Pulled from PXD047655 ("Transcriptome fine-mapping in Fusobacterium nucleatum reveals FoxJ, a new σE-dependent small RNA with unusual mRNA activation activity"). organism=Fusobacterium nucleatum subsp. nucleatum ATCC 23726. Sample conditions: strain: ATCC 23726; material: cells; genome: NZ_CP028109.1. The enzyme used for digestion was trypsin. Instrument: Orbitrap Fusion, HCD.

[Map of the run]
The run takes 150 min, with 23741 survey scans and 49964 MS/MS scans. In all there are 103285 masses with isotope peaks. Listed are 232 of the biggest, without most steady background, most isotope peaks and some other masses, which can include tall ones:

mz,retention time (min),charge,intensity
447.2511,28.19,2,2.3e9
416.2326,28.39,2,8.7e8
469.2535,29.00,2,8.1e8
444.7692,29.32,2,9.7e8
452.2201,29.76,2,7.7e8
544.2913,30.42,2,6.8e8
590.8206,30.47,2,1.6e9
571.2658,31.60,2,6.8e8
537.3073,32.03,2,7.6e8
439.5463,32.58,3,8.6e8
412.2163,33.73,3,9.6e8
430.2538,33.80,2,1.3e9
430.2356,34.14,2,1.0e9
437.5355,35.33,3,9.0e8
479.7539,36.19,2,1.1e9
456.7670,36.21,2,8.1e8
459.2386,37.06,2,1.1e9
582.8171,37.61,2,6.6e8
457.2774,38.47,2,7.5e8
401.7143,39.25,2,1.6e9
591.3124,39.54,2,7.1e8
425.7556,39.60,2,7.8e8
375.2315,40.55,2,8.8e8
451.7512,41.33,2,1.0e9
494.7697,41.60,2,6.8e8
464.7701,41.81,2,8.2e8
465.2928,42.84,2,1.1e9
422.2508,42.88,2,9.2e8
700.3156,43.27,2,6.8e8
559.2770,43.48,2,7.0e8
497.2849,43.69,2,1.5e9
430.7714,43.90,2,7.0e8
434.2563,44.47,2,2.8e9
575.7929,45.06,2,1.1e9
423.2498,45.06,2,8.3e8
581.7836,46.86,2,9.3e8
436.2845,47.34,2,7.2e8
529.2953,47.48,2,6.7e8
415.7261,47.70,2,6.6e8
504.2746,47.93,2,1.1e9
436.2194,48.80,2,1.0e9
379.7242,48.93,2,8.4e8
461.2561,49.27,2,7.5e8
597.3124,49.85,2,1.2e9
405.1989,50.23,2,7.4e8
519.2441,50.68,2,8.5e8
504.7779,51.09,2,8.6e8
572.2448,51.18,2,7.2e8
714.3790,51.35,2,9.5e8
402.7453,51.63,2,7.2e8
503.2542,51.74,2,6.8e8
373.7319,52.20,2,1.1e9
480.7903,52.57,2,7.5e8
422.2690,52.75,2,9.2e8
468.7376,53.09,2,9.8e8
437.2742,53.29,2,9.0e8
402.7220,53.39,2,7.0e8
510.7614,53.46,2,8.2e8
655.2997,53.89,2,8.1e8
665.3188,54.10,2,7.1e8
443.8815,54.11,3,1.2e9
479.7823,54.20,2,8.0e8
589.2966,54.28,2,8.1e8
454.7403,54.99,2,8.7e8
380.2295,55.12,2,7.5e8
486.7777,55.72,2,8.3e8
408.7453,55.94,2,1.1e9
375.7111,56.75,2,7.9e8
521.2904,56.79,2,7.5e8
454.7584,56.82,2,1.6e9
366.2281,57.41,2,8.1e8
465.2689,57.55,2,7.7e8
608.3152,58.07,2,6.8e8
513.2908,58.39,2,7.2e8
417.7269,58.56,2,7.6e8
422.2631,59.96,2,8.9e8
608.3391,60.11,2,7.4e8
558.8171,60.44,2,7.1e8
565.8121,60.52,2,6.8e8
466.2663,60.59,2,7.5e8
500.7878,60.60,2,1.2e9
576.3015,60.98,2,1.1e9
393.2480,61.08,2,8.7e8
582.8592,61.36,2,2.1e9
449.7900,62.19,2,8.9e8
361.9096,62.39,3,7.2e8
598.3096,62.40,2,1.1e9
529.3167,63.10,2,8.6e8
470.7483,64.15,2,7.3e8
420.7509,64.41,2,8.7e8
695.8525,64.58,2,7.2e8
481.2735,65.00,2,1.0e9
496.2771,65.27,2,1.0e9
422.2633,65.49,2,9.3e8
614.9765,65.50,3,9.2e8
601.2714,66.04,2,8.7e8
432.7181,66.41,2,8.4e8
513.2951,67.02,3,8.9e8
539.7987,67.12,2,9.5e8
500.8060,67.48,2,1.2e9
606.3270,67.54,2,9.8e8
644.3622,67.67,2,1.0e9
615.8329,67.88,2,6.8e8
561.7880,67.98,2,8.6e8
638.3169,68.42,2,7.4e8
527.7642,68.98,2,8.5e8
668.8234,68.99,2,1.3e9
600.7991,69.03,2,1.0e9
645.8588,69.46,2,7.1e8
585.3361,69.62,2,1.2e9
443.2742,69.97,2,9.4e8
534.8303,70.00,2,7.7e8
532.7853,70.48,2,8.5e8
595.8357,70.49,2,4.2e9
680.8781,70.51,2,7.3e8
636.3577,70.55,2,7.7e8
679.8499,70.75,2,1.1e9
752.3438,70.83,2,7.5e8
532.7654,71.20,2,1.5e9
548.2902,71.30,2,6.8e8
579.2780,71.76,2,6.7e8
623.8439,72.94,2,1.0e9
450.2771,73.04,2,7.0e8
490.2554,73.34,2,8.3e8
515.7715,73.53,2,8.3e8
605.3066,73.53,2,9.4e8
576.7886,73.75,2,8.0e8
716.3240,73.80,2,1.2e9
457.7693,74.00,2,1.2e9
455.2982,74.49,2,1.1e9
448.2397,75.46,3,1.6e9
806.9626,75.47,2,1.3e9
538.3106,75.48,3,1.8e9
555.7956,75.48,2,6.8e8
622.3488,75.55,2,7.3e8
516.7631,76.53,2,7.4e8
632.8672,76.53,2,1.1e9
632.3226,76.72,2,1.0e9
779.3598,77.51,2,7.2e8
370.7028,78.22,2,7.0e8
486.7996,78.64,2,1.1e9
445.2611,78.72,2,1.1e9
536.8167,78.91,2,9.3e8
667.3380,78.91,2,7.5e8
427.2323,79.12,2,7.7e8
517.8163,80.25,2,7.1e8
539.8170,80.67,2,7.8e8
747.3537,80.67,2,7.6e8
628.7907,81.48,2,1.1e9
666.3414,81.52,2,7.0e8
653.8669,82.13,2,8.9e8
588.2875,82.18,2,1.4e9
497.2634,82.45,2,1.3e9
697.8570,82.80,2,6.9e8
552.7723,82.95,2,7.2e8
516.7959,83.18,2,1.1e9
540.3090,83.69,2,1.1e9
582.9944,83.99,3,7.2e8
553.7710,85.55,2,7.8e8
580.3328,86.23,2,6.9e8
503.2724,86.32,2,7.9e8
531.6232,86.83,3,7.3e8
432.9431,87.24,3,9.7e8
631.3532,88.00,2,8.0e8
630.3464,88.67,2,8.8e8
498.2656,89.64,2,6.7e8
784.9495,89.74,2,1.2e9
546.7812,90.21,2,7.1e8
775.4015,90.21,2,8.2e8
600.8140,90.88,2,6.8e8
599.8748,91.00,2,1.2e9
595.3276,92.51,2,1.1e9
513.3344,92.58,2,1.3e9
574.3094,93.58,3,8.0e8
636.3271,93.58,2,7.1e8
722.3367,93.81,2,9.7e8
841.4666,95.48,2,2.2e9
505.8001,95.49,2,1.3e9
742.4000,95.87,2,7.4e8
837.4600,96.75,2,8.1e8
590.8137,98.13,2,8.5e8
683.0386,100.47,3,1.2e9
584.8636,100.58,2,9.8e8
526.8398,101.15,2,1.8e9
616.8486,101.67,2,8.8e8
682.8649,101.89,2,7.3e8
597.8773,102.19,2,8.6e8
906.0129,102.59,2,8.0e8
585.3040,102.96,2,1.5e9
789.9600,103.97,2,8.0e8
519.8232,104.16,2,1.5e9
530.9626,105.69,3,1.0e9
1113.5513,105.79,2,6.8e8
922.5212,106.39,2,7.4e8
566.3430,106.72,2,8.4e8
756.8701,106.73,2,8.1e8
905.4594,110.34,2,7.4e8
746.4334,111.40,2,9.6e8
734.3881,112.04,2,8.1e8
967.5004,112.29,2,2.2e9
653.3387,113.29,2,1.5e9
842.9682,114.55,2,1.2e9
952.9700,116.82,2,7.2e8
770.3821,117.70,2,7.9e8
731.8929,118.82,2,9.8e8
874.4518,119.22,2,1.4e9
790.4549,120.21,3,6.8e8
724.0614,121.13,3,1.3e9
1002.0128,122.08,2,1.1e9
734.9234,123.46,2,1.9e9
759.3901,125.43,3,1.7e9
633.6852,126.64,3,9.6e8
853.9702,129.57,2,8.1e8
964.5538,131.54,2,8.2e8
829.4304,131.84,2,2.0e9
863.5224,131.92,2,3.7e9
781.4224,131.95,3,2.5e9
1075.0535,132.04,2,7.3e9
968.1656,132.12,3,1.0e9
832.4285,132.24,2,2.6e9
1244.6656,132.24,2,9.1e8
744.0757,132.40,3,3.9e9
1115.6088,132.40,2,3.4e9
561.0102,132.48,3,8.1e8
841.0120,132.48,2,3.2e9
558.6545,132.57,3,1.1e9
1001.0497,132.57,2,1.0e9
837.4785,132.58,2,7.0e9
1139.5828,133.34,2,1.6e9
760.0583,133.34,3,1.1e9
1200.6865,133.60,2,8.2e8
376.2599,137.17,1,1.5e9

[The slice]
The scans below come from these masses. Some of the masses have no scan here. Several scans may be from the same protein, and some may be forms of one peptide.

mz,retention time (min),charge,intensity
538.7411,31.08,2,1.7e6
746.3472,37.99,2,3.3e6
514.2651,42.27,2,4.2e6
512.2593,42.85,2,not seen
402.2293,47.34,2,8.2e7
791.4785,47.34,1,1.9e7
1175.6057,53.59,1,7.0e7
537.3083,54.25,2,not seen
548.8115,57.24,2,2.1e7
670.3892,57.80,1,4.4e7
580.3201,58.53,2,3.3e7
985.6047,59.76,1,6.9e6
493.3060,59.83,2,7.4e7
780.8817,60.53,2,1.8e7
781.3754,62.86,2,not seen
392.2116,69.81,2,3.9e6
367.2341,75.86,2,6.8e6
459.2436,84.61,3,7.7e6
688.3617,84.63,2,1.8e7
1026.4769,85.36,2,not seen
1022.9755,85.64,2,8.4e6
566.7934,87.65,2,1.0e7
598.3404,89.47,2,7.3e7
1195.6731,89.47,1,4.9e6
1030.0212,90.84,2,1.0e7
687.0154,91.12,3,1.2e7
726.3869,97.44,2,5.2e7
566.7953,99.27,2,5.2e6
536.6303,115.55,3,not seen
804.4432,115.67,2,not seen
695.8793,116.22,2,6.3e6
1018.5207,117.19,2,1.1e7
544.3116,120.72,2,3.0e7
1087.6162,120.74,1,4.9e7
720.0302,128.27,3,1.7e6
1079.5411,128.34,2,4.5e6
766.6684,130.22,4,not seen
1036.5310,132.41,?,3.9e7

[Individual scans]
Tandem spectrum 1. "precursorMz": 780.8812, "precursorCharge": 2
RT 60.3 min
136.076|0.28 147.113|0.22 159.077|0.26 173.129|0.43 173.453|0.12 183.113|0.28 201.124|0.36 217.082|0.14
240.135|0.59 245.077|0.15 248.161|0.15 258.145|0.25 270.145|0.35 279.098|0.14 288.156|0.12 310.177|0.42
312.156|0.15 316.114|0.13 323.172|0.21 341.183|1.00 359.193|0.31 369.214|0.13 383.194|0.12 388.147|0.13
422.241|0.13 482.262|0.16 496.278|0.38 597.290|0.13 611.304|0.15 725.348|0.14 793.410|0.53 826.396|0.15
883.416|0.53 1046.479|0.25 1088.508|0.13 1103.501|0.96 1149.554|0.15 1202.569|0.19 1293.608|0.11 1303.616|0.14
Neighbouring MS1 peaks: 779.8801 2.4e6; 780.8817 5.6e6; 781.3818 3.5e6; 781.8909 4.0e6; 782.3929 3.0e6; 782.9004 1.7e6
Annotated peaks: 147.113 [y1]; 310.177 [y2]; 496.278 [y4]; 611.304 [y5]; 725.348 [y6]; 826.396 [y7]; 883.416 [y8]; 1046.479 [y9]; 1103.501 [y10]; 1202.569 [y11]; 1303.616 [y12]; 159.077 [b2]; 258.145 [b3]; 359.193 [b4]; 240.135 [b3-H2O]; 341.183 [b4-H2O]; 173.129 [VT-CO internal]; 183.113 [VT-H2O internal]; 201.124 [VT internal]; 270.145 [SVT-H2O internal]; 288.156 [SVT internal]; 388.147 [GTND internal]; 136.076 [immonium Y]
Proposed peptides:
- ASVTVGYGTNDSVYK (confidence 0.99)
Source protein: Outer membrane insertion signal domain protein (HMPREF0397_0690, D5RBV5)

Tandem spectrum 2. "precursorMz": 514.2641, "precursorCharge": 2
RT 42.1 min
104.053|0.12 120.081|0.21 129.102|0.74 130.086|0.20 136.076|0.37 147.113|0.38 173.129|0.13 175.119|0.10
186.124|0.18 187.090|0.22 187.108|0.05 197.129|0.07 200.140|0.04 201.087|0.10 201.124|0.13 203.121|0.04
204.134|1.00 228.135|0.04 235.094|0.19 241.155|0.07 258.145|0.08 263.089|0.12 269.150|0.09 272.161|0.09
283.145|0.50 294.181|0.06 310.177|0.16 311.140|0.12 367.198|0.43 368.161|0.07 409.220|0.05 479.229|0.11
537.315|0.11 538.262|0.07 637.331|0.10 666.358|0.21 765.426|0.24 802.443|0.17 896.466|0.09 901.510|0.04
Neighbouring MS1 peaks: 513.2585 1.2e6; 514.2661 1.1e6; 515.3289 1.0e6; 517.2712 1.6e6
Annotated peaks: no ion series assigned
Proposed peptides: unassigned

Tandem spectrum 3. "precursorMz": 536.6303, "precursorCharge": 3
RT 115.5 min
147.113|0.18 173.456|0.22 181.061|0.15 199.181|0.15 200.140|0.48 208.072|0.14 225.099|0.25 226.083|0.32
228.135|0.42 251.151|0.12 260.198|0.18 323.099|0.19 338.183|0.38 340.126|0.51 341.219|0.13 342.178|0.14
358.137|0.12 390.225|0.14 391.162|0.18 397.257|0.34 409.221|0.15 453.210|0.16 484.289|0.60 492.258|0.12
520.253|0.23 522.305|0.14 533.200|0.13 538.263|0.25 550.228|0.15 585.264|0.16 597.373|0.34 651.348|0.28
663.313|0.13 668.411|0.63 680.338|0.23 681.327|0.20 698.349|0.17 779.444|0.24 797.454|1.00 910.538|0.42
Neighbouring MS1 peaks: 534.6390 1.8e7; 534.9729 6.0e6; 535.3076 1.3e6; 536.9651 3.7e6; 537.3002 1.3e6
Annotated peaks: 147.113 [y1]; 260.198 [y2]; 397.257 [y3]; 484.289 [y4]; 597.373 [y5]; 668.411 [y6]; 797.454 [y7]; 910.538 [y8]; 358.137 [b3]; 585.264 [b5]; 698.349 [b6]; 779.444 [y7-H2O]; 390.225 [y7-H2O^2+]; 226.083 [b2-H2O]; 340.126 [b3-H2O]; 453.210 [b4-H2O]; 680.338 [b6-H2O]; 681.327 [b6-NH3]; 200.140 [NL-CO internal]; 225.099 [SH internal]; 228.135 [NL internal]; 251.151 [HI internal]; 338.183 [LSH internal]; 341.219 [LNL internal]; 342.178 [NNL internal]; 409.221 [ALSH internal]
Proposed peptides:
- ENNLNLLEALSHIK (confidence 0.99)
Source protein: DNA 3'-5' helicase (pcrA, D5RAK1)

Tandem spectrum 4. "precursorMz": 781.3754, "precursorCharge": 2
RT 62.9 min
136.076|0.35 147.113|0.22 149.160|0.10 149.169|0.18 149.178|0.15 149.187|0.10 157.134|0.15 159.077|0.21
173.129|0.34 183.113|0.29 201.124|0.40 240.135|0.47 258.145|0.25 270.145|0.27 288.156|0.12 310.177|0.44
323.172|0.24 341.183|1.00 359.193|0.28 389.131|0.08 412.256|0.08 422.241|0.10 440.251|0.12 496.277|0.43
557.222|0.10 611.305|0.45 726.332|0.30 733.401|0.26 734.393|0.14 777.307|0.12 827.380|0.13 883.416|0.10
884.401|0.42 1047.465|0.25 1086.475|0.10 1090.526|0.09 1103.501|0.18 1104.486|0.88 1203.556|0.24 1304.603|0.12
Relative to scan 1, this peptide measures about 0.99 Da heavier. Recurring here: scan 1's b2, b3, b4, y1, y2, y4 and y5. Shifted by that mass: scan 1's y6 to 726.332, y7 to 827.380, y8 to 884.401, y9 to 1047.465, y10 to 1104.486.
Annotated peaks: 147.113 [y1]; 310.177 [y2]; 496.277 [y4]; 611.305 [y5]; 726.332 [y6]; 827.380 [y7]; 884.401 [y8]; 1047.465 [y9]; 1104.486 [y10]; 1203.556 [y11]; 1304.603 [y12]; 159.077 [b2]; 258.145 [b3]; 359.193 [b4]; 1086.475 [y10-H2O]; 240.135 [b3-H2O]; 341.183 [b4-H2O]; 440.251 [b5-H2O]; 173.129 [VT-CO internal]; 183.113 [VT-H2O internal]; 201.124 [VT internal]; 270.145 [SVT-H2O internal]; 288.156 [SVT internal]; 389.131 [GTN[+0.9840]D internal]; 136.076 [immonium Y]
Proposed peptides:
- ASVTVGYGTN[+0.9840]DSVYK (confidence 0.99)
Source protein: Outer membrane insertion signal domain protein (HMPREF0397_0690, D5RBV5)

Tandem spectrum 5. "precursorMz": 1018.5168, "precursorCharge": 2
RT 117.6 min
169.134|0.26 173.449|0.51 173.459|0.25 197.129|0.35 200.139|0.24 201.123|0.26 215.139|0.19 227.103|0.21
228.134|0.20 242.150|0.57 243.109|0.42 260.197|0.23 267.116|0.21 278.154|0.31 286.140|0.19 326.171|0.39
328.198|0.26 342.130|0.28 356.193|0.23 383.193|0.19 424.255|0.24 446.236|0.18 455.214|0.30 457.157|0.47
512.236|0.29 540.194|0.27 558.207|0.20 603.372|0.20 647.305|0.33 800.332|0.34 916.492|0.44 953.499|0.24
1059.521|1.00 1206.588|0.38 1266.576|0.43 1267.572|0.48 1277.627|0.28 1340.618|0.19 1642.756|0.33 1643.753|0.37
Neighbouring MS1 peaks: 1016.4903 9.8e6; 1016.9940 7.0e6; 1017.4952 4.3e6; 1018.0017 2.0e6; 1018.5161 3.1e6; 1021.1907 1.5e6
Annotated peaks: 446.236 [y4]; 1340.618 [y11]; 243.109 [b3]; 356.193 [b4]; 200.139 [y2-H2O]; 201.123 [y2-NH3]; 328.198 [a4]
Proposed peptides:
- GANILNILNFENNYNNAK (confidence 0.60)
Source protein: DNA 3'-5' helicase (pcrA, D5RAK1), if the peptide is right

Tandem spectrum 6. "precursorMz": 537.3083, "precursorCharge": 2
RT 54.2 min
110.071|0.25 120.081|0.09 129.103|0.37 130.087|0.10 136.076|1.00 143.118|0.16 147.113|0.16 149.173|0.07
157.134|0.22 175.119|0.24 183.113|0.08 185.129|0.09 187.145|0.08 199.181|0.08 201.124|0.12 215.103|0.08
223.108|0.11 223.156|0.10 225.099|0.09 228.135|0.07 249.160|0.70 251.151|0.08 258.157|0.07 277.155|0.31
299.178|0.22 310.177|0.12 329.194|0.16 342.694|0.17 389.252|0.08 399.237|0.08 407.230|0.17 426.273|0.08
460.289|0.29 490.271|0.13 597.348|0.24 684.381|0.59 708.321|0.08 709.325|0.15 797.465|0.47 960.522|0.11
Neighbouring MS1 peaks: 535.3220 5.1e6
Annotated peaks: 175.119 [y1]; 389.252 [y3]; 460.289 [y4]; 597.348 [y5]; 299.178 [y5^2+]; 684.381 [y6]; 342.694 [y6^2+]; 797.465 [y7]; 399.237 [y7^2+]; 960.522 [y8]; 277.155 [b2]; 249.160 [a2]; 183.113 [LS-H2O internal]; 201.124 [LS internal]; 225.099 [SH internal]; 110.071 [immonium H]; 136.076 [immonium Y]
Proposed peptides:
- LYLSHATIR (confidence 0.99)
Source protein: DNA 3'-5' helicase (pcrA, D5RAK1)

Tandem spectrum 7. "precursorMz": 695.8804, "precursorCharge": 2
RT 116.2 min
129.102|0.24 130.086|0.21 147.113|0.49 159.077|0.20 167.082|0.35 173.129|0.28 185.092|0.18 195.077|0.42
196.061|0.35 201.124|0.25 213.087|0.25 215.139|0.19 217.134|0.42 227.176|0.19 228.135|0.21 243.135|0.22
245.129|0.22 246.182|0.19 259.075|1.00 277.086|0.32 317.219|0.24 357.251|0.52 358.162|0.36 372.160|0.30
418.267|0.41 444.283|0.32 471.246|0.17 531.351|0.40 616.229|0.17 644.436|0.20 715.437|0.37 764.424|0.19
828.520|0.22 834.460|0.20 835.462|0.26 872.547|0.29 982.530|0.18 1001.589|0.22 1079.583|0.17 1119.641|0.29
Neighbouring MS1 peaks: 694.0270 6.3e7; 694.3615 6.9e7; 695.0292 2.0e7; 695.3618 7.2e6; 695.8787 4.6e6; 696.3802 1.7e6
Annotated peaks: 147.113 [y1]; 246.182 [y2]; 317.219 [y3]; 418.267 [y4]; 531.351 [y5]; 644.436 [y6]; 872.547 [y8]; 1001.589 [y9]; 277.086 [b2]; 129.102 [y1-H2O]; 130.086 [y1-NH3]; 213.087 [b2-CH4SO]; 259.075 [b2-H2O]; 372.160 [b3-H2O]; 616.229 [b5-H2O]; 358.162 [LED internal]; 471.246 [LEDL internal]
Proposed peptides:
- EM[+15.9949]LEDLILTAVK (confidence 0.99)
Source protein: Nucleoid-associated protein HMPREF0397_1747 (HMPREF0397_1747, D5REW2)

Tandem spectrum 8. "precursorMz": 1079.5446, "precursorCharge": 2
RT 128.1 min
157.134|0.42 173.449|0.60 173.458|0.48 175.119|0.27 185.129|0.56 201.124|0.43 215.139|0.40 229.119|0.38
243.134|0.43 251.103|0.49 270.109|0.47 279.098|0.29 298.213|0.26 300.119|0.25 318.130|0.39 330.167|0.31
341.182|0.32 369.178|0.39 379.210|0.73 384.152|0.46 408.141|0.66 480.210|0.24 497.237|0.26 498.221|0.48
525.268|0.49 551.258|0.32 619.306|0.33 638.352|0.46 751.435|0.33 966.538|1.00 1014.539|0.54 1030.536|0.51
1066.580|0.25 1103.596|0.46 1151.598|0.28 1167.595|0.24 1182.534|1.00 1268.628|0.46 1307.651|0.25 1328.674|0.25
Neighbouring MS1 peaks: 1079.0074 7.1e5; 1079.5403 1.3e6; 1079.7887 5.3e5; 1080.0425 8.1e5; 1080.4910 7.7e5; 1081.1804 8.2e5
Annotated peaks: 525.268 [y4]; 638.352 [y5]; 751.435 [y6]; 1066.580 [y9]; 1328.674 [y11]; 185.129 [b2]; 298.213 [b3]; 157.134 [a2]
Proposed peptides:
- ALLESNAMDFSDILLNTYK (confidence 0.90)
Source protein: DNA 3'-5' helicase (pcrA, D5RAK1)

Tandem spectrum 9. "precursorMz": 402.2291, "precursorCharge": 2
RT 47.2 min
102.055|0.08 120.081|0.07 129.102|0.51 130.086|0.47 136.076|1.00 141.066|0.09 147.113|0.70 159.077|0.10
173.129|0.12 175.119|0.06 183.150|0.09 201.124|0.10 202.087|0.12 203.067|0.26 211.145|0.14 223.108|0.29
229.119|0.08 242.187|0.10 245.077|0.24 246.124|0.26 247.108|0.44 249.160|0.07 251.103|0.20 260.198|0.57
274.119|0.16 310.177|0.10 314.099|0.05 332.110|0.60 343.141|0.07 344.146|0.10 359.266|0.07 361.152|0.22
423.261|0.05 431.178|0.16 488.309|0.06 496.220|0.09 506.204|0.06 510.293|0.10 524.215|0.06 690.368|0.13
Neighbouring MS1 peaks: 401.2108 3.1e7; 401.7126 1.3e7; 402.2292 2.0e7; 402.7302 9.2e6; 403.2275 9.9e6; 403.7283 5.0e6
Annotated peaks: 147.113 [y1]; 260.198 [y2]; 359.266 [y3]; 488.309 [y4]; 690.368 [y6]; 201.124 [b2]; 129.102 [y1-H2O]; 130.086 [y1-NH3]; 242.187 [y2-H2O]; 173.129 [a2]; 314.099 [SDE-H2O internal]; 332.110 [SDE internal]; 344.146 [DEV internal]; 431.178 [SDEV internal]; 102.055 [immonium E]
Proposed peptides:
- LSDEVLK (confidence 0.99)
Source protein: Nucleoid-associated protein HMPREF0397_1747 (HMPREF0397_1747, D5REW2)

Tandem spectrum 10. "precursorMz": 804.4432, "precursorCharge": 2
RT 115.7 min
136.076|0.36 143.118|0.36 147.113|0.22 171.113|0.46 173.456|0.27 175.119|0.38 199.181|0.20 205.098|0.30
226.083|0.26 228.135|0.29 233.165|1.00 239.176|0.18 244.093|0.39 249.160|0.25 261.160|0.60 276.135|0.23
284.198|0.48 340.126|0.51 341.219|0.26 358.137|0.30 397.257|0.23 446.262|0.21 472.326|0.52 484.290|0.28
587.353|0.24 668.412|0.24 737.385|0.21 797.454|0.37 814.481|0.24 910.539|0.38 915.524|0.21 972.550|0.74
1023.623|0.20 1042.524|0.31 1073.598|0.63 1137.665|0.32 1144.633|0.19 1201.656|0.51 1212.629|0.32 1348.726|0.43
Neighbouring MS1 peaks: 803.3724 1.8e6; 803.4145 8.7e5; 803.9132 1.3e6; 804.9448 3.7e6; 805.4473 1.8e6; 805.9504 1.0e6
The same neutral mass as scan 3, in a different charge state and at about the same time. The peaks in common include scan 3's b3, y1, y3, y4, y6, y7 and y8.
Annotated peaks: 147.113 [y1]; 397.257 [y3]; 484.290 [y4]; 668.412 [y6]; 797.454 [y7]; 910.539 [y8]; 1023.623 [y9]; 1137.665 [y10]; 244.093 [b2]; 358.137 [b3]; 226.083 [b2-H2O]; 340.126 [b3-H2O]; 341.219 [LNL internal]
Proposed peptides:
- ENNLNLLEALSHIK (confidence 0.99)
Source protein: DNA 3'-5' helicase (pcrA, D5RAK1)

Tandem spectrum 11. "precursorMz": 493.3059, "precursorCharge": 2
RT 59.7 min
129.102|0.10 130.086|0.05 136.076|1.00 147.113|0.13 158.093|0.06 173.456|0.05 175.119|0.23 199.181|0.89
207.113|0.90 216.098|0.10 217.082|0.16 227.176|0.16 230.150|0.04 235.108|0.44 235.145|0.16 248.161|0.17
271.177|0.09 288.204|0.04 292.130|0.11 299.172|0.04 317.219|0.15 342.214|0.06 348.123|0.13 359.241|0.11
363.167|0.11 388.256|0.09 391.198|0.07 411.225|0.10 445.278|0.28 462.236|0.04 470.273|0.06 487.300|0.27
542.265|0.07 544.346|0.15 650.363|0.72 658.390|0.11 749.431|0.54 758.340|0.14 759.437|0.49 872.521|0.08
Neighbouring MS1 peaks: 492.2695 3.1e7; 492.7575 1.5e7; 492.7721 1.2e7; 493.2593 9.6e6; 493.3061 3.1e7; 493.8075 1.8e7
Annotated peaks: 147.113 [y1]; 317.219 [y3]; 388.256 [y4]; 445.278 [y5]; 544.346 [y6]; 658.390 [y7]; 759.437 [y8]; 872.521 [y9]; 227.176 [b2]; 129.102 [y1-H2O]; 130.086 [y1-NH3]; 199.181 [a2]; 299.172 [GAGL internal]
Proposed peptides:
- IITNVGAGLK (confidence 0.99)
Source protein: Outer membrane insertion signal domain protein (HMPREF0397_0690, D5RBV5)
Looks chimeric with: AYVYQAIR, charge 2, m/z 492.27; its peaks: 175.119 [y1]; 235.108 [b2]; 288.204 [y2]; 359.241 [y3]; 487.300 [y4]; 650.363 [y5]; 749.431 [y6]

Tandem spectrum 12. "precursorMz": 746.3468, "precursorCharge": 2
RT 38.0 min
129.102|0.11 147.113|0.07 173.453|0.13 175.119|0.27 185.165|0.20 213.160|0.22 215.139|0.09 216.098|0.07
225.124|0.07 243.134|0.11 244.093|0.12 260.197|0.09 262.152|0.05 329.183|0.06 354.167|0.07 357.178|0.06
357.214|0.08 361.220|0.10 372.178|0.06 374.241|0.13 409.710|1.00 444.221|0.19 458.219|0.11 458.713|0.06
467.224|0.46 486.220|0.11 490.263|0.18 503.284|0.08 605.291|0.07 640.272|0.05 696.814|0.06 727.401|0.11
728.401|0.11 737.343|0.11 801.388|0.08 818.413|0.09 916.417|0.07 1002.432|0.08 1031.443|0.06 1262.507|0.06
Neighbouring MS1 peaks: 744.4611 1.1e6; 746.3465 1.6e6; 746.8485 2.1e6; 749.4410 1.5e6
Annotated peaks: 175.119 [y1]; 262.152 [y2]; 361.220 [y3]; 490.263 [y4]; 605.291 [y5]; 818.413 [y7]; 409.710 [y7^2+]; 467.224 [y8^2+]; 640.272 [y11^2+]; 696.814 [y12^2+]; 213.160 [b2]; 1002.432 [b9]; 801.388 [y7-NH3]; 916.417 [y8-NH3]; 458.219 [y8-H2O^2+]; 458.713 [y8-NH3^2+]; 1031.443 [y9-NH3]; 1262.507 [y11-NH3]; 185.165 [a2]; 737.343 [precursor-H2O^2+]
Proposed peptides:
- VLAC[+57.0215]DN[+0.9840]GRDEVSR (confidence 0.99)
Source protein: DNA 3'-5' helicase (pcrA, D5RAK1)

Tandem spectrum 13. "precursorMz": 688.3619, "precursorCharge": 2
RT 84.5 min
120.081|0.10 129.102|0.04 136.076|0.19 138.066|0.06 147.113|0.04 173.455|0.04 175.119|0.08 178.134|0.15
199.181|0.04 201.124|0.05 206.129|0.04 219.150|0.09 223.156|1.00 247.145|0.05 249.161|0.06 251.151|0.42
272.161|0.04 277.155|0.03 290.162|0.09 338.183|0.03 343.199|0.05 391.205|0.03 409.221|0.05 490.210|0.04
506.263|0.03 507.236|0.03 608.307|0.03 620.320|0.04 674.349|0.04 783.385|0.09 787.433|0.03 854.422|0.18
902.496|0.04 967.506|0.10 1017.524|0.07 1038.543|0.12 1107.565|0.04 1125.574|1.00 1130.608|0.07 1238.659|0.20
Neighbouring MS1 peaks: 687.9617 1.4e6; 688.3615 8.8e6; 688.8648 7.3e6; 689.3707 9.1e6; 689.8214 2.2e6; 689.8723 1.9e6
Annotated peaks: 175.119 [y1]; 507.236 [y4]; 620.320 [y5]; 783.385 [y6]; 854.422 [y7]; 967.506 [y8]; 1038.543 [y9]; 1125.574 [y10]; 1238.659 [y11]; 251.151 [b2]; 338.183 [b3]; 409.221 [b4]; 490.210 [y4-NH3]; 1107.565 [y10-H2O]; 223.156 [a2]; 201.124 [IS internal]; 249.161 [YL-CO internal]; 272.161 [ISA internal]; 277.155 [YL internal]; 343.199 [SALA internal]; 136.076 [immonium Y]
Proposed peptides:
- HISALAYLNMSR (confidence 0.99)
Source protein: Outer membrane insertion signal domain protein (HMPREF0397_0690, D5RBV5)

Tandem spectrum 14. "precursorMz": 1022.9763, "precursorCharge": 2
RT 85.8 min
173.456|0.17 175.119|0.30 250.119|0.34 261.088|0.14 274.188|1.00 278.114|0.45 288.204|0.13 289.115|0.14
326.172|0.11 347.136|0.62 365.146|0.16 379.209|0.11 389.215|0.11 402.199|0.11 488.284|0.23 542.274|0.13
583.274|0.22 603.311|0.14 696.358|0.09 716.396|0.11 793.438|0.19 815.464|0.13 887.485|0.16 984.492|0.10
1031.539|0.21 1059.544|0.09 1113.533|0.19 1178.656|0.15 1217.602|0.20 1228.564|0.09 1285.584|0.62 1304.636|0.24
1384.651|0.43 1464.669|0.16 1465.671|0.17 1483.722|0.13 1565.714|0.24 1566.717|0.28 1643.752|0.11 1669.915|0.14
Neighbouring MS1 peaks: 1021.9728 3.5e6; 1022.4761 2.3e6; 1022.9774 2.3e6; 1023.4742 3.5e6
Annotated peaks: 175.119 [y1]; 379.209 [y3]; 542.274 [y4]; 984.492 [y8]; 1113.533 [y9]; 1228.564 [y10]; 1285.584 [y11]; 1384.651 [y12]; 1483.722 [y13]; 1643.752 [y14]; 289.115 [b3]; 402.199 [b4]
Proposed peptides:
- SSNLC[+57.0215]VVGDENQSIYGFR (confidence 0.99)
Source protein: DNA 3'-5' helicase (pcrA, D5RAK1)
Looks chimeric with: NYSITC[+57.0215]SGESEVLDVDVR, charge 2, m/z 1021.97; its peaks: 274.188 [y2]; 278.114 [b2]; 365.146 [b3]; 389.215 [y3]; 488.284 [y4]; 603.311 [y5]; 716.396 [y6]; 815.464 [y7]; 1031.539 [y9]; 1217.602 [y11]; 1304.636 [y12]; 1464.669 [y13]; 1565.714 [y14]

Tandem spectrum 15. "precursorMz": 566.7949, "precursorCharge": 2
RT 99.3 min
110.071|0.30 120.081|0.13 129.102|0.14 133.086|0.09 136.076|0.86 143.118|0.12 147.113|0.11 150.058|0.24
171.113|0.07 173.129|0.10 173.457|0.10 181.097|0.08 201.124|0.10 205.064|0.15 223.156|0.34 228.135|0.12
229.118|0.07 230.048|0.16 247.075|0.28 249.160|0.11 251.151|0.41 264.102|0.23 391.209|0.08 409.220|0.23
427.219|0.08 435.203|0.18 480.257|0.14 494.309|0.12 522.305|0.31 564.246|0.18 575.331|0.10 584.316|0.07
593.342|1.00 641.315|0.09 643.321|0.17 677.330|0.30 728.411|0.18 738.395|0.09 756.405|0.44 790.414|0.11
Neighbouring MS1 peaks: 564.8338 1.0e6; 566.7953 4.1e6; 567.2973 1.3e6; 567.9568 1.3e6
Compared with scan 13, the neutral mass is about 243.13 Da lighter. The peaks in common include scan 13's b2 and b4. Moved by the same mass: that scan's y4 to 264.102 (y2 here).
Annotated peaks: 150.058 [y1]; 264.102 [y2]; 251.151 [b2]; 409.220 [b4]; 522.305 [b5]; 593.342 [b6]; 756.405 [b7]; 247.075 [y2-NH3]; 391.209 [b4-H2O]; 575.331 [b6-H2O]; 738.395 [b7-H2O]; 223.156 [a2]; 494.309 [a5]; 728.411 [a7]; 173.129 [IS-CO internal]; 201.124 [IS internal]; 228.135 [LN internal]; 110.071 [immonium H]; 136.076 [immonium Y]
Proposed peptides:
- HISALAYLNM (confidence 0.99)
Source protein: Outer membrane insertion signal domain protein (HMPREF0397_0690, D5RBV5)

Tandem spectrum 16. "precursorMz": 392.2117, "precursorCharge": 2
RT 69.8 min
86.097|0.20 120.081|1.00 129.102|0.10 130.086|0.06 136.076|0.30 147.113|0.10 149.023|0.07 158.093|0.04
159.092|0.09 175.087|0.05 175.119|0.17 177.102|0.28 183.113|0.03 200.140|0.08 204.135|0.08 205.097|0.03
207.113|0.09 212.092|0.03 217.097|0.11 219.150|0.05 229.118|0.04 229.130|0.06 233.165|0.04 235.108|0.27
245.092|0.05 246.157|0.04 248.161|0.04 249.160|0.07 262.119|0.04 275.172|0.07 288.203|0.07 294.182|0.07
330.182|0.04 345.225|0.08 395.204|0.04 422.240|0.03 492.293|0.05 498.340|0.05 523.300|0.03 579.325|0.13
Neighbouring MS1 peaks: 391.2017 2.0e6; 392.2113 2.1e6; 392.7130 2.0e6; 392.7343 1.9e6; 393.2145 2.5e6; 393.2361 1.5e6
Annotated peaks: 175.119 [y1]; 246.157 [y2]; 345.225 [y3]; 492.293 [y4]; 579.325 [y5]; 205.097 [b2]; 158.093 [y1-NH3]; 229.130 [y2-NH3]; 177.102 [a2]; 207.113 [FS-CO internal]; 217.097 [FS-H2O internal]; 235.108 [FS internal]; 120.081 [immonium F]
Proposed peptides:
- GFSFVAR (confidence 0.99)
Source protein: DUF1016 domain-containing protein (HMPREF0397_0487, D5RBA2)

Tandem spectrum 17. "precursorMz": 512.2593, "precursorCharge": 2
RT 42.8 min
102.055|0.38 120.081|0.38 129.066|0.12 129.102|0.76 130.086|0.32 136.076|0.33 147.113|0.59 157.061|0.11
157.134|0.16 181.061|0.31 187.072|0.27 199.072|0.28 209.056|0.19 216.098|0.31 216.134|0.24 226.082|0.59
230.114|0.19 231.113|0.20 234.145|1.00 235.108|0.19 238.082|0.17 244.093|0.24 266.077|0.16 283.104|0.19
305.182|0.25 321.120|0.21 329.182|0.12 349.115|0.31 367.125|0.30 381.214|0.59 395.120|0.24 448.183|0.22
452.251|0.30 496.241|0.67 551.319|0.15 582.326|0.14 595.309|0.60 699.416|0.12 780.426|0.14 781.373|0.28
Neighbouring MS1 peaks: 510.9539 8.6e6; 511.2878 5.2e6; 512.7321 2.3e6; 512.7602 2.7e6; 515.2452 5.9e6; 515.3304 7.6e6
Annotated peaks: 147.113 [y1]; 234.145 [y2]; 305.182 [y3]; 452.251 [y4]; 551.319 [y5]; 780.426 [y7]; 244.093 [b2]; 129.102 [y1-H2O]; 130.086 [y1-NH3]; 216.134 [y2-H2O]; 226.082 [b2-H2O]; 216.098 [a2]; 329.182 [TQV internal]; 102.055 [immonium E]; 120.081 [immonium F]
Proposed peptides:
- NETQVFASK (confidence 0.99)
Source protein: DUF1016 domain-containing protein (HMPREF0397_0487, D5RBA2)
Looks chimeric with: ENGEVDFSK, charge 2, m/z 512.73; its peaks: 381.214 [y3]; 496.241 [y4]; 595.309 [y5]; 781.373 [y7]

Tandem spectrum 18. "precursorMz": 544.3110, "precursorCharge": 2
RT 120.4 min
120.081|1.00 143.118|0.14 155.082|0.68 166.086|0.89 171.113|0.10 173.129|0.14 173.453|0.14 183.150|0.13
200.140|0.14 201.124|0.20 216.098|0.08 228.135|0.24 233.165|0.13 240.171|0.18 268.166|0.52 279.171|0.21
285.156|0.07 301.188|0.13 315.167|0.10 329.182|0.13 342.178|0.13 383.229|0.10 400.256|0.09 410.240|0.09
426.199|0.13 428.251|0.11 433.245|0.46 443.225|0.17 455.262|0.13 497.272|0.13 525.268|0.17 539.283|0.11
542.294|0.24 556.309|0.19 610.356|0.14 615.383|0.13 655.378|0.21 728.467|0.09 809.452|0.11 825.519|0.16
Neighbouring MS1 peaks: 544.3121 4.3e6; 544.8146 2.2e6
Annotated peaks: 166.086 [y1]; 279.171 [y2]; 433.245 [y4]; 201.124 [b2]; 315.167 [b4]; 428.251 [b5]; 542.294 [b6]; 655.378 [b7]; 809.452 [b9]; 410.240 [b5-H2O]; 525.268 [b6-NH3]; 173.129 [a2]; 400.256 [a5]; 143.118 [GI-CO internal]; 155.082 [PG internal]; 171.113 [GI internal]; 200.140 [IN-CO internal]; 216.098 [TGG internal]; 228.135 [IN internal]; 268.166 [IPG internal]; 285.156 [GIN internal]; 329.182 [TGGI internal]; 342.178 [GGIN internal]; 120.081 [immonium F]
Proposed peptides:
- VTGGINIPGLF (confidence 0.99)
Source protein: Nucleoid-associated protein HMPREF0397_1747 (HMPREF0397_1747, D5REW2)

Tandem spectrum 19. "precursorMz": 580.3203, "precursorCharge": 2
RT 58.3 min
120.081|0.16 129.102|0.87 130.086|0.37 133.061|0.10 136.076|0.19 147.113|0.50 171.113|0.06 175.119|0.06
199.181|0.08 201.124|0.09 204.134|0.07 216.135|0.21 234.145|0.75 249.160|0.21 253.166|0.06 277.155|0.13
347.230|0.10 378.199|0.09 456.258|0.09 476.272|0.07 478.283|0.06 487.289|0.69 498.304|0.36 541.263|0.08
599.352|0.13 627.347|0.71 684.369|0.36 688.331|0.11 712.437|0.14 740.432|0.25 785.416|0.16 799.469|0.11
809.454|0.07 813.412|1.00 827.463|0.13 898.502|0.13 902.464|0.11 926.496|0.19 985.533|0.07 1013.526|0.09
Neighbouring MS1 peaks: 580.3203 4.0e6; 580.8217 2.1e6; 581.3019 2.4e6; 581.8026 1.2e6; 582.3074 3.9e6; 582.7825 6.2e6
Annotated peaks: 147.113 [y1]; 234.145 [y2]; 347.230 [y3]; 476.272 [y4]; 487.289 [y8^2+]; 456.258 [b4]; 684.369 [b6]; 813.412 [b7]; 926.496 [b8]; 1013.526 [b9]; 129.102 [y1-H2O]; 130.086 [y1-NH3]; 216.135 [y2-H2O]; 478.283 [y8-H2O^2+]; 785.416 [a7]; 898.502 [a8]; 985.533 [a9]; 201.124 [IS internal]; 498.304 [DIRI internal]
Proposed peptides:
- ADIRIDEISK (confidence 0.99)
Source protein: Outer membrane insertion signal domain protein (HMPREF0397_0690, D5RBV5)
Looks chimeric with: KMTIFYSSGK, charge 2, m/z 581.30; its peaks: 204.134 [y2]; 378.199 [y4]; 541.263 [y5]; 688.331 [y6]; 902.464 [y8]

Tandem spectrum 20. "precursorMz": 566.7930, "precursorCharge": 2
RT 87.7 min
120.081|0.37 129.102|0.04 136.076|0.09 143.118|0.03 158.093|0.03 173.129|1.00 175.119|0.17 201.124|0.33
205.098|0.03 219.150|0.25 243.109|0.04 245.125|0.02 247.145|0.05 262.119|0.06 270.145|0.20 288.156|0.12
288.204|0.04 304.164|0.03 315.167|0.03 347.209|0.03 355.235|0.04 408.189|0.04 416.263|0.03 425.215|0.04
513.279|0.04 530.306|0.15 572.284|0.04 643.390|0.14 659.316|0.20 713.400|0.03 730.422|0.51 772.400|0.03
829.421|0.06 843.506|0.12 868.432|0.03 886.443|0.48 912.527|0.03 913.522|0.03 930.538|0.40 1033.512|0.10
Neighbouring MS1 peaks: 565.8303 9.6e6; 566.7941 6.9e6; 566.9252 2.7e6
Annotated peaks: 175.119 [y1]; 425.215 [y3]; 572.284 [y4]; 659.316 [y5]; 772.400 [y6]; 829.421 [y7]; 886.443 [y8]; 1033.512 [y9]; 247.145 [b2]; 304.164 [b3]; 158.093 [y1-NH3]; 245.125 [y2-NH3]; 408.189 [y3-NH3]; 868.432 [y8-H2O]; 219.150 [a2]; 262.119 [FGG internal]; 315.167 [GGIS internal]; 120.081 [immonium F]; 136.076 [immonium Y]
Proposed peptides:
- VFGGISFYSR (confidence 0.99)
Source protein: DNA 3'-5' helicase (pcrA, D5RAK1)
Looks chimeric with: SLSLSLNQLR, charge 2, m/z 565.83; its peaks: 201.124 [b2]; 288.156 [b3]; 288.204 [y2]; 416.263 [y3]; 530.306 [y4]; 643.390 [y5]; 730.422 [y6]; 843.506 [y7]; 930.538 [y8]

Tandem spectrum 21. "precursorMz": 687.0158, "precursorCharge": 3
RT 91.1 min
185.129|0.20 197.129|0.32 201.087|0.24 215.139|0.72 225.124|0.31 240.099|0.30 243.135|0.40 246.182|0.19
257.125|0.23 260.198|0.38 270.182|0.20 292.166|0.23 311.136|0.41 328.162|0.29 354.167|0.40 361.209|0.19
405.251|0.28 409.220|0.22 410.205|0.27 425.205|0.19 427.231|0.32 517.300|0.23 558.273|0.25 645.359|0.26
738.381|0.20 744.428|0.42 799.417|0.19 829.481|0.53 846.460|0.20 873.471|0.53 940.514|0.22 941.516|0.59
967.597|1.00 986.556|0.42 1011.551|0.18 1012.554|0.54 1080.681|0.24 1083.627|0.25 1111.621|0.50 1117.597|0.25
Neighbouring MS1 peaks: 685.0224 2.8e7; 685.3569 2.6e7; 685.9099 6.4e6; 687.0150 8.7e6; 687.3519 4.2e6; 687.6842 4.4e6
Annotated peaks: 260.198 [y2]; 517.300 [y4]; 645.359 [y5]; 744.428 [y6]; 873.471 [y7]; 986.556 [y8]; 1117.597 [y9]; 328.162 [b3]; 427.231 [b4]; 558.273 [b5]; 311.136 [b3-NH3]; 409.220 [b4-H2O]; 410.205 [b4-NH3]
Proposed peptides:
- QAQVMQQQMLEVQEQLK (confidence 0.98)
Source protein: Nucleoid-associated protein HMPREF0397_1747 (HMPREF0397_1747, D5REW2)

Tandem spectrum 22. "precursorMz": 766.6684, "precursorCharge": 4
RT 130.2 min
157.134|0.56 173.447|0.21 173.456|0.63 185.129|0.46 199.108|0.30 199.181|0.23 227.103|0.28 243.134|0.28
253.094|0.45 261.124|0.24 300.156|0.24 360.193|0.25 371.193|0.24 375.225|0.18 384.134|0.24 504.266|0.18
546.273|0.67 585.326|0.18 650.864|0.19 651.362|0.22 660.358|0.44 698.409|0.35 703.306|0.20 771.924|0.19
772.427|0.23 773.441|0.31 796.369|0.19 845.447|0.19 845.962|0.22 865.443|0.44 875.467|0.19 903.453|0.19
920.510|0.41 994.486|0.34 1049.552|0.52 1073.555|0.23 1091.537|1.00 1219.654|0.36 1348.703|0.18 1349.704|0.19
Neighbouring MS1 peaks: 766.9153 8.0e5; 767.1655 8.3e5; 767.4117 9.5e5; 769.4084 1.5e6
Annotated peaks: 865.443 [y7]; 994.486 [y8]; 1091.537 [y9]; 546.273 [y9^2+]; 585.326 [b5]; 698.409 [b6]; 650.864 [b11^2+]; 771.924 [b13^2+]; 360.193 [PYV internal]; 703.306 [PENTNF internal]; 651.362 [b11^2+ 13C]; 772.427 [b13^2+ 13C]
Proposed peptides:
- KVEDIIKDPYVLEFLGLPENTNFLEK (confidence 0.90)
Source protein: DUF1016 domain-containing protein (HMPREF0397_0487, D5RBA2)
Looks chimeric with: DHMILDALTDAYHNIHMGITAENIAER, charge 4, m/z 766.87; its peaks: 253.094 [b2]; 384.134 [b3]; 796.369 [b7]; 903.453 [y8]; 1073.555 [y10]

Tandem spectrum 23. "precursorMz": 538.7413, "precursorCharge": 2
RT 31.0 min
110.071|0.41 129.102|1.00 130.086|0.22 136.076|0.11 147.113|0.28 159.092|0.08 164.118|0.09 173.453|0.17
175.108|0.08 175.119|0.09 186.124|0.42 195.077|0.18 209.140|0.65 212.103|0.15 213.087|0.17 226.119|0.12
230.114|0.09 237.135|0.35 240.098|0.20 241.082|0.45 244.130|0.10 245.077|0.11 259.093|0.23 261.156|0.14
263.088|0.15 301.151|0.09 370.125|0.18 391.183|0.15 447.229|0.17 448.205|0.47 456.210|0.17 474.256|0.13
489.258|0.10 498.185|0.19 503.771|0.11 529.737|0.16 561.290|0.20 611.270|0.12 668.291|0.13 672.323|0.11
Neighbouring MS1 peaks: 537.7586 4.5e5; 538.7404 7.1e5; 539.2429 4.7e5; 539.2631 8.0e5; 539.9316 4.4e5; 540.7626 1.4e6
Annotated peaks: 263.088 [y2]; 391.183 [y3]; 448.205 [y4]; 561.290 [y5]; 245.077 [y2-H2O]; 672.323 [y6-H2O]; 240.098 [b2-H2O]; 241.082 [b2-NH3]; 370.125 [b3-NH3]; 498.185 [b4-H2O]; 611.270 [b5-H2O]; 668.291 [b6-H2O]; 456.210 [b8-H2O^2+]; 230.114 [a2]; 529.737 [precursor-H2O^2+]; 301.151 [GKD internal]
Proposed peptides:
- QEEELGKDE (confidence 0.99)
Source protein: DUF1016 domain-containing protein (HMPREF0397_0487, D5RBA2)

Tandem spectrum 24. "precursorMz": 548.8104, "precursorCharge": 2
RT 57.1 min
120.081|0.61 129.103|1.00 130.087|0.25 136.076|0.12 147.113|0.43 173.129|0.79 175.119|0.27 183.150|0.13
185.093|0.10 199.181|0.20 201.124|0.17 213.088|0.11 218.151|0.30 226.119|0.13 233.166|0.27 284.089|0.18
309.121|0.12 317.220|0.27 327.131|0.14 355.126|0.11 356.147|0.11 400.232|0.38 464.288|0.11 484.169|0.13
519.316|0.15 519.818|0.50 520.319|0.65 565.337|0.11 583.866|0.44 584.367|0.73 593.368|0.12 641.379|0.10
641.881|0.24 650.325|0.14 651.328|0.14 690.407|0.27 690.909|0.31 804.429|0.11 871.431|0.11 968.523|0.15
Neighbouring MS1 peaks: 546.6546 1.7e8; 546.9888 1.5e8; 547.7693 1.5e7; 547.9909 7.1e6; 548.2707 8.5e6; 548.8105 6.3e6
Annotated peaks: 147.113 [y1]; 317.220 [y3]; 464.288 [y4]; 565.337 [y5]; 968.523 [y8]; 129.103 [y1-H2O]; 130.087 [y1-NH3]; 804.429 [y7-NH3]; 120.081 [immonium F]
Proposed peptides:
- KFQQTFGLK (confidence 0.99)
Source protein: Outer membrane insertion signal domain protein (HMPREF0397_0690, D5RBV5)

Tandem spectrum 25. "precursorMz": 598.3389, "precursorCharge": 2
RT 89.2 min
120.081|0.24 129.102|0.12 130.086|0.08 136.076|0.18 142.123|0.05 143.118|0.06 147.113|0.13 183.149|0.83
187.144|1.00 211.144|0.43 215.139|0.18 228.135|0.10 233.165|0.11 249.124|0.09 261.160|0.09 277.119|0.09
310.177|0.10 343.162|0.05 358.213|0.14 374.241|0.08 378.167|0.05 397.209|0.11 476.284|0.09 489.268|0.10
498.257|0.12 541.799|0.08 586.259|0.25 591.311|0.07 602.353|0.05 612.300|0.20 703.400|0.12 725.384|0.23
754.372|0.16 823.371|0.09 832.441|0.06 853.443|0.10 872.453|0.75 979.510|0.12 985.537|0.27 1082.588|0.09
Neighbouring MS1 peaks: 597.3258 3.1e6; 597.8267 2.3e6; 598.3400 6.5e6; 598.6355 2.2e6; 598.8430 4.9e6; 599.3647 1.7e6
Annotated peaks: 147.113 [y1]; 310.177 [y2]; 397.209 [y3]; 498.257 [y4]; 612.300 [y5]; 725.384 [y6]; 872.453 [y7]; 985.537 [y8]; 1082.588 [y9]; 541.799 [y9^2+]; 211.144 [b2]; 129.102 [y1-H2O]; 130.086 [y1-NH3]; 183.149 [a2]; 228.135 [IN internal]; 233.165 [IF-CO internal]; 261.160 [IF internal]; 358.213 [PIF internal]; 120.081 [immonium F]; 136.076 [immonium Y]
Proposed peptides:
- IPIFINTSYK (confidence 0.99)
Source protein: Outer membrane insertion signal domain protein (HMPREF0397_0690, D5RBV5)
Looks chimeric with: TIFETIDNIK, charge 2, m/z 597.33; its peaks: 215.139 [b2]; 374.241 [y3]; 489.268 [y4]; 602.353 [y5]; 703.400 [y6]; 832.441 [y7]; 979.510 [y8]

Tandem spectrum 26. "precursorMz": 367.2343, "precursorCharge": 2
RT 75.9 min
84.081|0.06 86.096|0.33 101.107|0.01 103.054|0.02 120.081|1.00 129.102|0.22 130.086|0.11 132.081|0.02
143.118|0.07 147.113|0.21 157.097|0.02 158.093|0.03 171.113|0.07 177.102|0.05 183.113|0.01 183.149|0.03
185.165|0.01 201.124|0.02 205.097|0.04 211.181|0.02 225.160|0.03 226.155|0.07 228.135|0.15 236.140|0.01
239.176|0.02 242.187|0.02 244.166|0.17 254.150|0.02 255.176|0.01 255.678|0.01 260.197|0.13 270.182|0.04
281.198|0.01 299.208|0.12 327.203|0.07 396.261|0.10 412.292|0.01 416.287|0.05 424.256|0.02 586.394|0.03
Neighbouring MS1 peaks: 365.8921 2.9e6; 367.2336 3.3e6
Annotated peaks: 147.113 [y1]; 260.197 [y2]; 416.287 [y4]; 586.394 [y6]; 205.097 [b2]; 129.102 [y1-H2O]; 130.086 [y1-NH3]; 242.187 [y2-H2O]; 177.102 [a2]; 143.118 [GL-CO internal]; 157.097 [GV internal]; 171.113 [GL internal]; 228.135 [GLG internal]; 270.182 [LGV internal]; 327.203 [GLGV internal]; 84.081 [immonium K-NH3]; 86.096 [immonium L/I]; 101.107 [immonium K]; 120.081 [immonium F]
Proposed peptides:
- FGLGVIK (confidence 0.99)
Source protein: DNA 3'-5' helicase (pcrA, D5RAK1)

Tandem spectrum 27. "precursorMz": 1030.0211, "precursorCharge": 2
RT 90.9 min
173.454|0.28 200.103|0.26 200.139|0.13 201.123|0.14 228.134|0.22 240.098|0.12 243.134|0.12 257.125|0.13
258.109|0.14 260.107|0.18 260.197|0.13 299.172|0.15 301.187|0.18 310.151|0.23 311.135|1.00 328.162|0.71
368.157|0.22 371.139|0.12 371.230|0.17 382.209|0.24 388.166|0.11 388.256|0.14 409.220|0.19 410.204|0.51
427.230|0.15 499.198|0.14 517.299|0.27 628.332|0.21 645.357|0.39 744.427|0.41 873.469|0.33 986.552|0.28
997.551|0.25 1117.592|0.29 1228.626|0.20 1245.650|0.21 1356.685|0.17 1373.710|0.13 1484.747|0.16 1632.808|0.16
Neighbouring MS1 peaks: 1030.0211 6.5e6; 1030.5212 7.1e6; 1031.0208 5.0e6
The same neutral mass as scan 21, at another charge and at about the same time. Shared peaks include scan 21's b4, y2, y4, y5, y6, y7, y8 and y9.
Annotated peaks: 260.197 [y2]; 388.256 [y3]; 517.299 [y4]; 645.357 [y5]; 744.427 [y6]; 873.469 [y7]; 986.552 [y8]; 1117.592 [y9]; 1245.650 [y10]; 1373.710 [y11]; 1632.808 [y13]; 200.103 [b2]; 328.162 [b3]; 427.230 [b4]; 371.230 [y3-NH3]; 628.332 [y5-NH3]; 1228.626 [y10-NH3]; 1356.685 [y11-NH3]; 1484.747 [y12-NH3]; 310.151 [b3-H2O]; 311.135 [b3-NH3]; 409.220 [b4-H2O]; 410.204 [b4-NH3]; 200.139 [QV-CO internal]; 228.134 [QV internal]; 240.098 [QE-H2O internal]; 243.134 [LE internal]; 257.125 [QQ internal]; 258.109 [QE internal]; 260.107 [MQ internal]; 299.172 [AQV internal]; 388.166 [MQQ internal]
Proposed peptides:
- QAQVMQQQMLEVQEQLK (confidence 0.99)
Source protein: Nucleoid-associated protein HMPREF0397_1747 (HMPREF0397_1747, D5REW2)

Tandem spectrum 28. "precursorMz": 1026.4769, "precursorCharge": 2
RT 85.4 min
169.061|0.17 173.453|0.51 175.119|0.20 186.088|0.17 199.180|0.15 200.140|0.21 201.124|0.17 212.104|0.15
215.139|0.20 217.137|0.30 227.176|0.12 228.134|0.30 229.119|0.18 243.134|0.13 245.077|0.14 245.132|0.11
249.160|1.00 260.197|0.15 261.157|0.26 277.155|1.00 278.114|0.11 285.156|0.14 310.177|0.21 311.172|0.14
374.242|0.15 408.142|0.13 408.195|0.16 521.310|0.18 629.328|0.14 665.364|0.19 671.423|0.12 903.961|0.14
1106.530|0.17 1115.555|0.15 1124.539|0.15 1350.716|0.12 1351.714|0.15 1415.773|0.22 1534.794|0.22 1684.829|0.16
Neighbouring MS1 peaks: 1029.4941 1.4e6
Annotated peaks: 310.177 [y2]; 665.364 [y5]; 277.155 [b2]; 408.195 [b3]; 1106.530 [y9-NH3]; 249.160 [a2]; 408.142 [DEY internal]
Proposed peptides:
- YIMIDEYQDTNNLQYK isolated at M+1 (confidence 0.65)
Source protein: DNA 3'-5' helicase (pcrA, D5RAK1), if the peptide is right

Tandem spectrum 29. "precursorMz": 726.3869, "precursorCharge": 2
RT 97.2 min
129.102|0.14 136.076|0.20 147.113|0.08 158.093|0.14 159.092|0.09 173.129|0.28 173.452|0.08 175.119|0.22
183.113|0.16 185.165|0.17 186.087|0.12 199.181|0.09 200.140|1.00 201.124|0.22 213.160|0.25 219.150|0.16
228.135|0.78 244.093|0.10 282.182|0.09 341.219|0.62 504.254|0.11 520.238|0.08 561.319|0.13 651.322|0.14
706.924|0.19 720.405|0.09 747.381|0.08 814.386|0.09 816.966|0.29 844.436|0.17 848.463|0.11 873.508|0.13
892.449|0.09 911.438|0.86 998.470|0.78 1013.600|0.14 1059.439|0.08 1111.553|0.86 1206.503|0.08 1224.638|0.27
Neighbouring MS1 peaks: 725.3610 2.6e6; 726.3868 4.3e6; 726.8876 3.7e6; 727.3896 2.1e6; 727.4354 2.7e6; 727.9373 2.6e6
Annotated peaks: 175.119 [y1]; 504.254 [y5]; 651.322 [y6]; 814.386 [y7]; 911.438 [y8]; 998.470 [y9]; 1111.553 [y10]; 1224.638 [y11]; 228.135 [b2]; 341.219 [b3]; 158.093 [y1-NH3]; 200.140 [a2]; 173.129 [LS-CO internal]; 183.113 [LS-H2O internal]; 201.124 [LS internal]; 136.076 [immonium Y]
Proposed peptides:
- NLILSPYFSAGNR (confidence 0.99)
Source protein: Outer membrane insertion signal domain protein (HMPREF0397_0690, D5RBV5)

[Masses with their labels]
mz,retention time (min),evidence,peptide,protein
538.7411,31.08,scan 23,QEEELGKDE,DUF1016 domain-containing protein (D5RBA2)
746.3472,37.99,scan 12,VLAC[+57.0215]DN[+0.9840]GRDEVSR,pcrA
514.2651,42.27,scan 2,unassigned,-
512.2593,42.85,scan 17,NETQVFASK,DUF1016 domain-containing protein (D5RBA2)
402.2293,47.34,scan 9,LSDEVLK,Nucleoid-associated protein HMPREF0397_1747 (D5REW2)
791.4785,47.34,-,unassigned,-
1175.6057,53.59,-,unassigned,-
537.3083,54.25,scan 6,LYLSHATIR,pcrA
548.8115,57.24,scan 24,KFQQTFGLK,Outer membrane insertion signal domain protein (D5RBV5)
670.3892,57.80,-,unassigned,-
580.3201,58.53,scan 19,ADIRIDEISK,Outer membrane insertion signal domain protein (D5RBV5)
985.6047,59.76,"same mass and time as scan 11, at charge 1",IITNVGAGLK,Outer membrane insertion signal domain protein (D5RBV5)
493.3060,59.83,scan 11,IITNVGAGLK,Outer membrane insertion signal domain protein (D5RBV5)
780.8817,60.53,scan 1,ASVTVGYGTNDSVYK,Outer membrane insertion signal domain protein (D5RBV5)
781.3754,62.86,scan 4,ASVTVGYGTN[+0.9840]DSVYK,Outer membrane insertion signal domain protein (D5RBV5)
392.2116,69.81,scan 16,GFSFVAR,DUF1016 domain-containing protein (D5RBA2)
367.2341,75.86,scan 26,FGLGVIK,pcrA
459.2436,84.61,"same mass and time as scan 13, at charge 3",HISALAYLNMSR,Outer membrane insertion signal domain protein (D5RBV5)
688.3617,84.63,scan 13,HISALAYLNMSR,Outer membrane insertion signal domain protein (D5RBV5)
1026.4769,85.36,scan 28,YIMIDEYQDTNNLQYK isolated at M+1 (uncertain),"pcrA, if the peptide is right"
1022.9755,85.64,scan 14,SSNLC[+57.0215]VVGDENQSIYGFR,pcrA
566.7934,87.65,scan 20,VFGGISFYSR,pcrA
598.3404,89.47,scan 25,IPIFINTSYK,Outer membrane insertion signal domain protein (D5RBV5)
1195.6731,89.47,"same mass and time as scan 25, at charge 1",IPIFINTSYK,Outer membrane insertion signal domain protein (D5RBV5)
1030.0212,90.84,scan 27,QAQVMQQQMLEVQEQLK,Nucleoid-associated protein HMPREF0397_1747 (D5REW2)
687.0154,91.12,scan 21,QAQVMQQQMLEVQEQLK,Nucleoid-associated protein HMPREF0397_1747 (D5REW2)
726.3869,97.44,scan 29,NLILSPYFSAGNR,Outer membrane insertion signal domain protein (D5RBV5)
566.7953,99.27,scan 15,HISALAYLNM,Outer membrane insertion signal domain protein (D5RBV5)
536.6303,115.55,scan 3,ENNLNLLEALSHIK,pcrA
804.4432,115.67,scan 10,ENNLNLLEALSHIK,pcrA
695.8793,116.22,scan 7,EM[+15.9949]LEDLILTAVK,Nucleoid-associated protein HMPREF0397_1747 (D5REW2)
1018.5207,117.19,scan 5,GANILNILNFENNYNNAK (uncertain),"pcrA, if the peptide is right"
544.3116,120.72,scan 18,VTGGINIPGLF,Nucleoid-associated protein HMPREF0397_1747 (D5REW2)
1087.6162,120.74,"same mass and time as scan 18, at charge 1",VTGGINIPGLF,Nucleoid-associated protein HMPREF0397_1747 (D5REW2)
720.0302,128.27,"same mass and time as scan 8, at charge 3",ALLESNAMDFSDILLNTYK,pcrA
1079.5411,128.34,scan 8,ALLESNAMDFSDILLNTYK,pcrA
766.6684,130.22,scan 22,KVEDIIKDPYVLEFLGLPENTNFLEK,DUF1016 domain-containing protein (D5RBA2)
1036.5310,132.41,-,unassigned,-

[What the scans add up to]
- Scans 1, 4, 11, 13, 15, 19, 24, 25 and 29: 8 peptides of Outer membrane insertion signal domain protein (HMPREF0397_0690, D5RBV5). These scans cover residues 24-38, 45-54, 103-134, 208-219 and 234-243 of its 246 residues.
- Scans 3, 6, 8, 10, 12, 14, 20 and 26: 7 peptides of DNA 3'-5' helicase (pcrA, D5RAK1). These scans cover residues 179-197, 238-255, 318-330, 374-383, 430-443, 604-612 and 702-708 of its 739 residues. Scans 5 and 28 may belong here too.
- Scans 7, 9, 18, 21 and 27: 4 peptides of Nucleoid-associated protein HMPREF0397_1747 (HMPREF0397_1747, D5REW2). These scans cover residues 21-37, 65-71, 78-89 and 106-116 of its 116 residues.
- Scans 16, 17, 22 and 23: 4 peptides of DUF1016 domain-containing protein (HMPREF0397_0487, D5RBA2). These scans cover residues 167-192, 212-218, 301-309 and 333-341 of its 341 residues.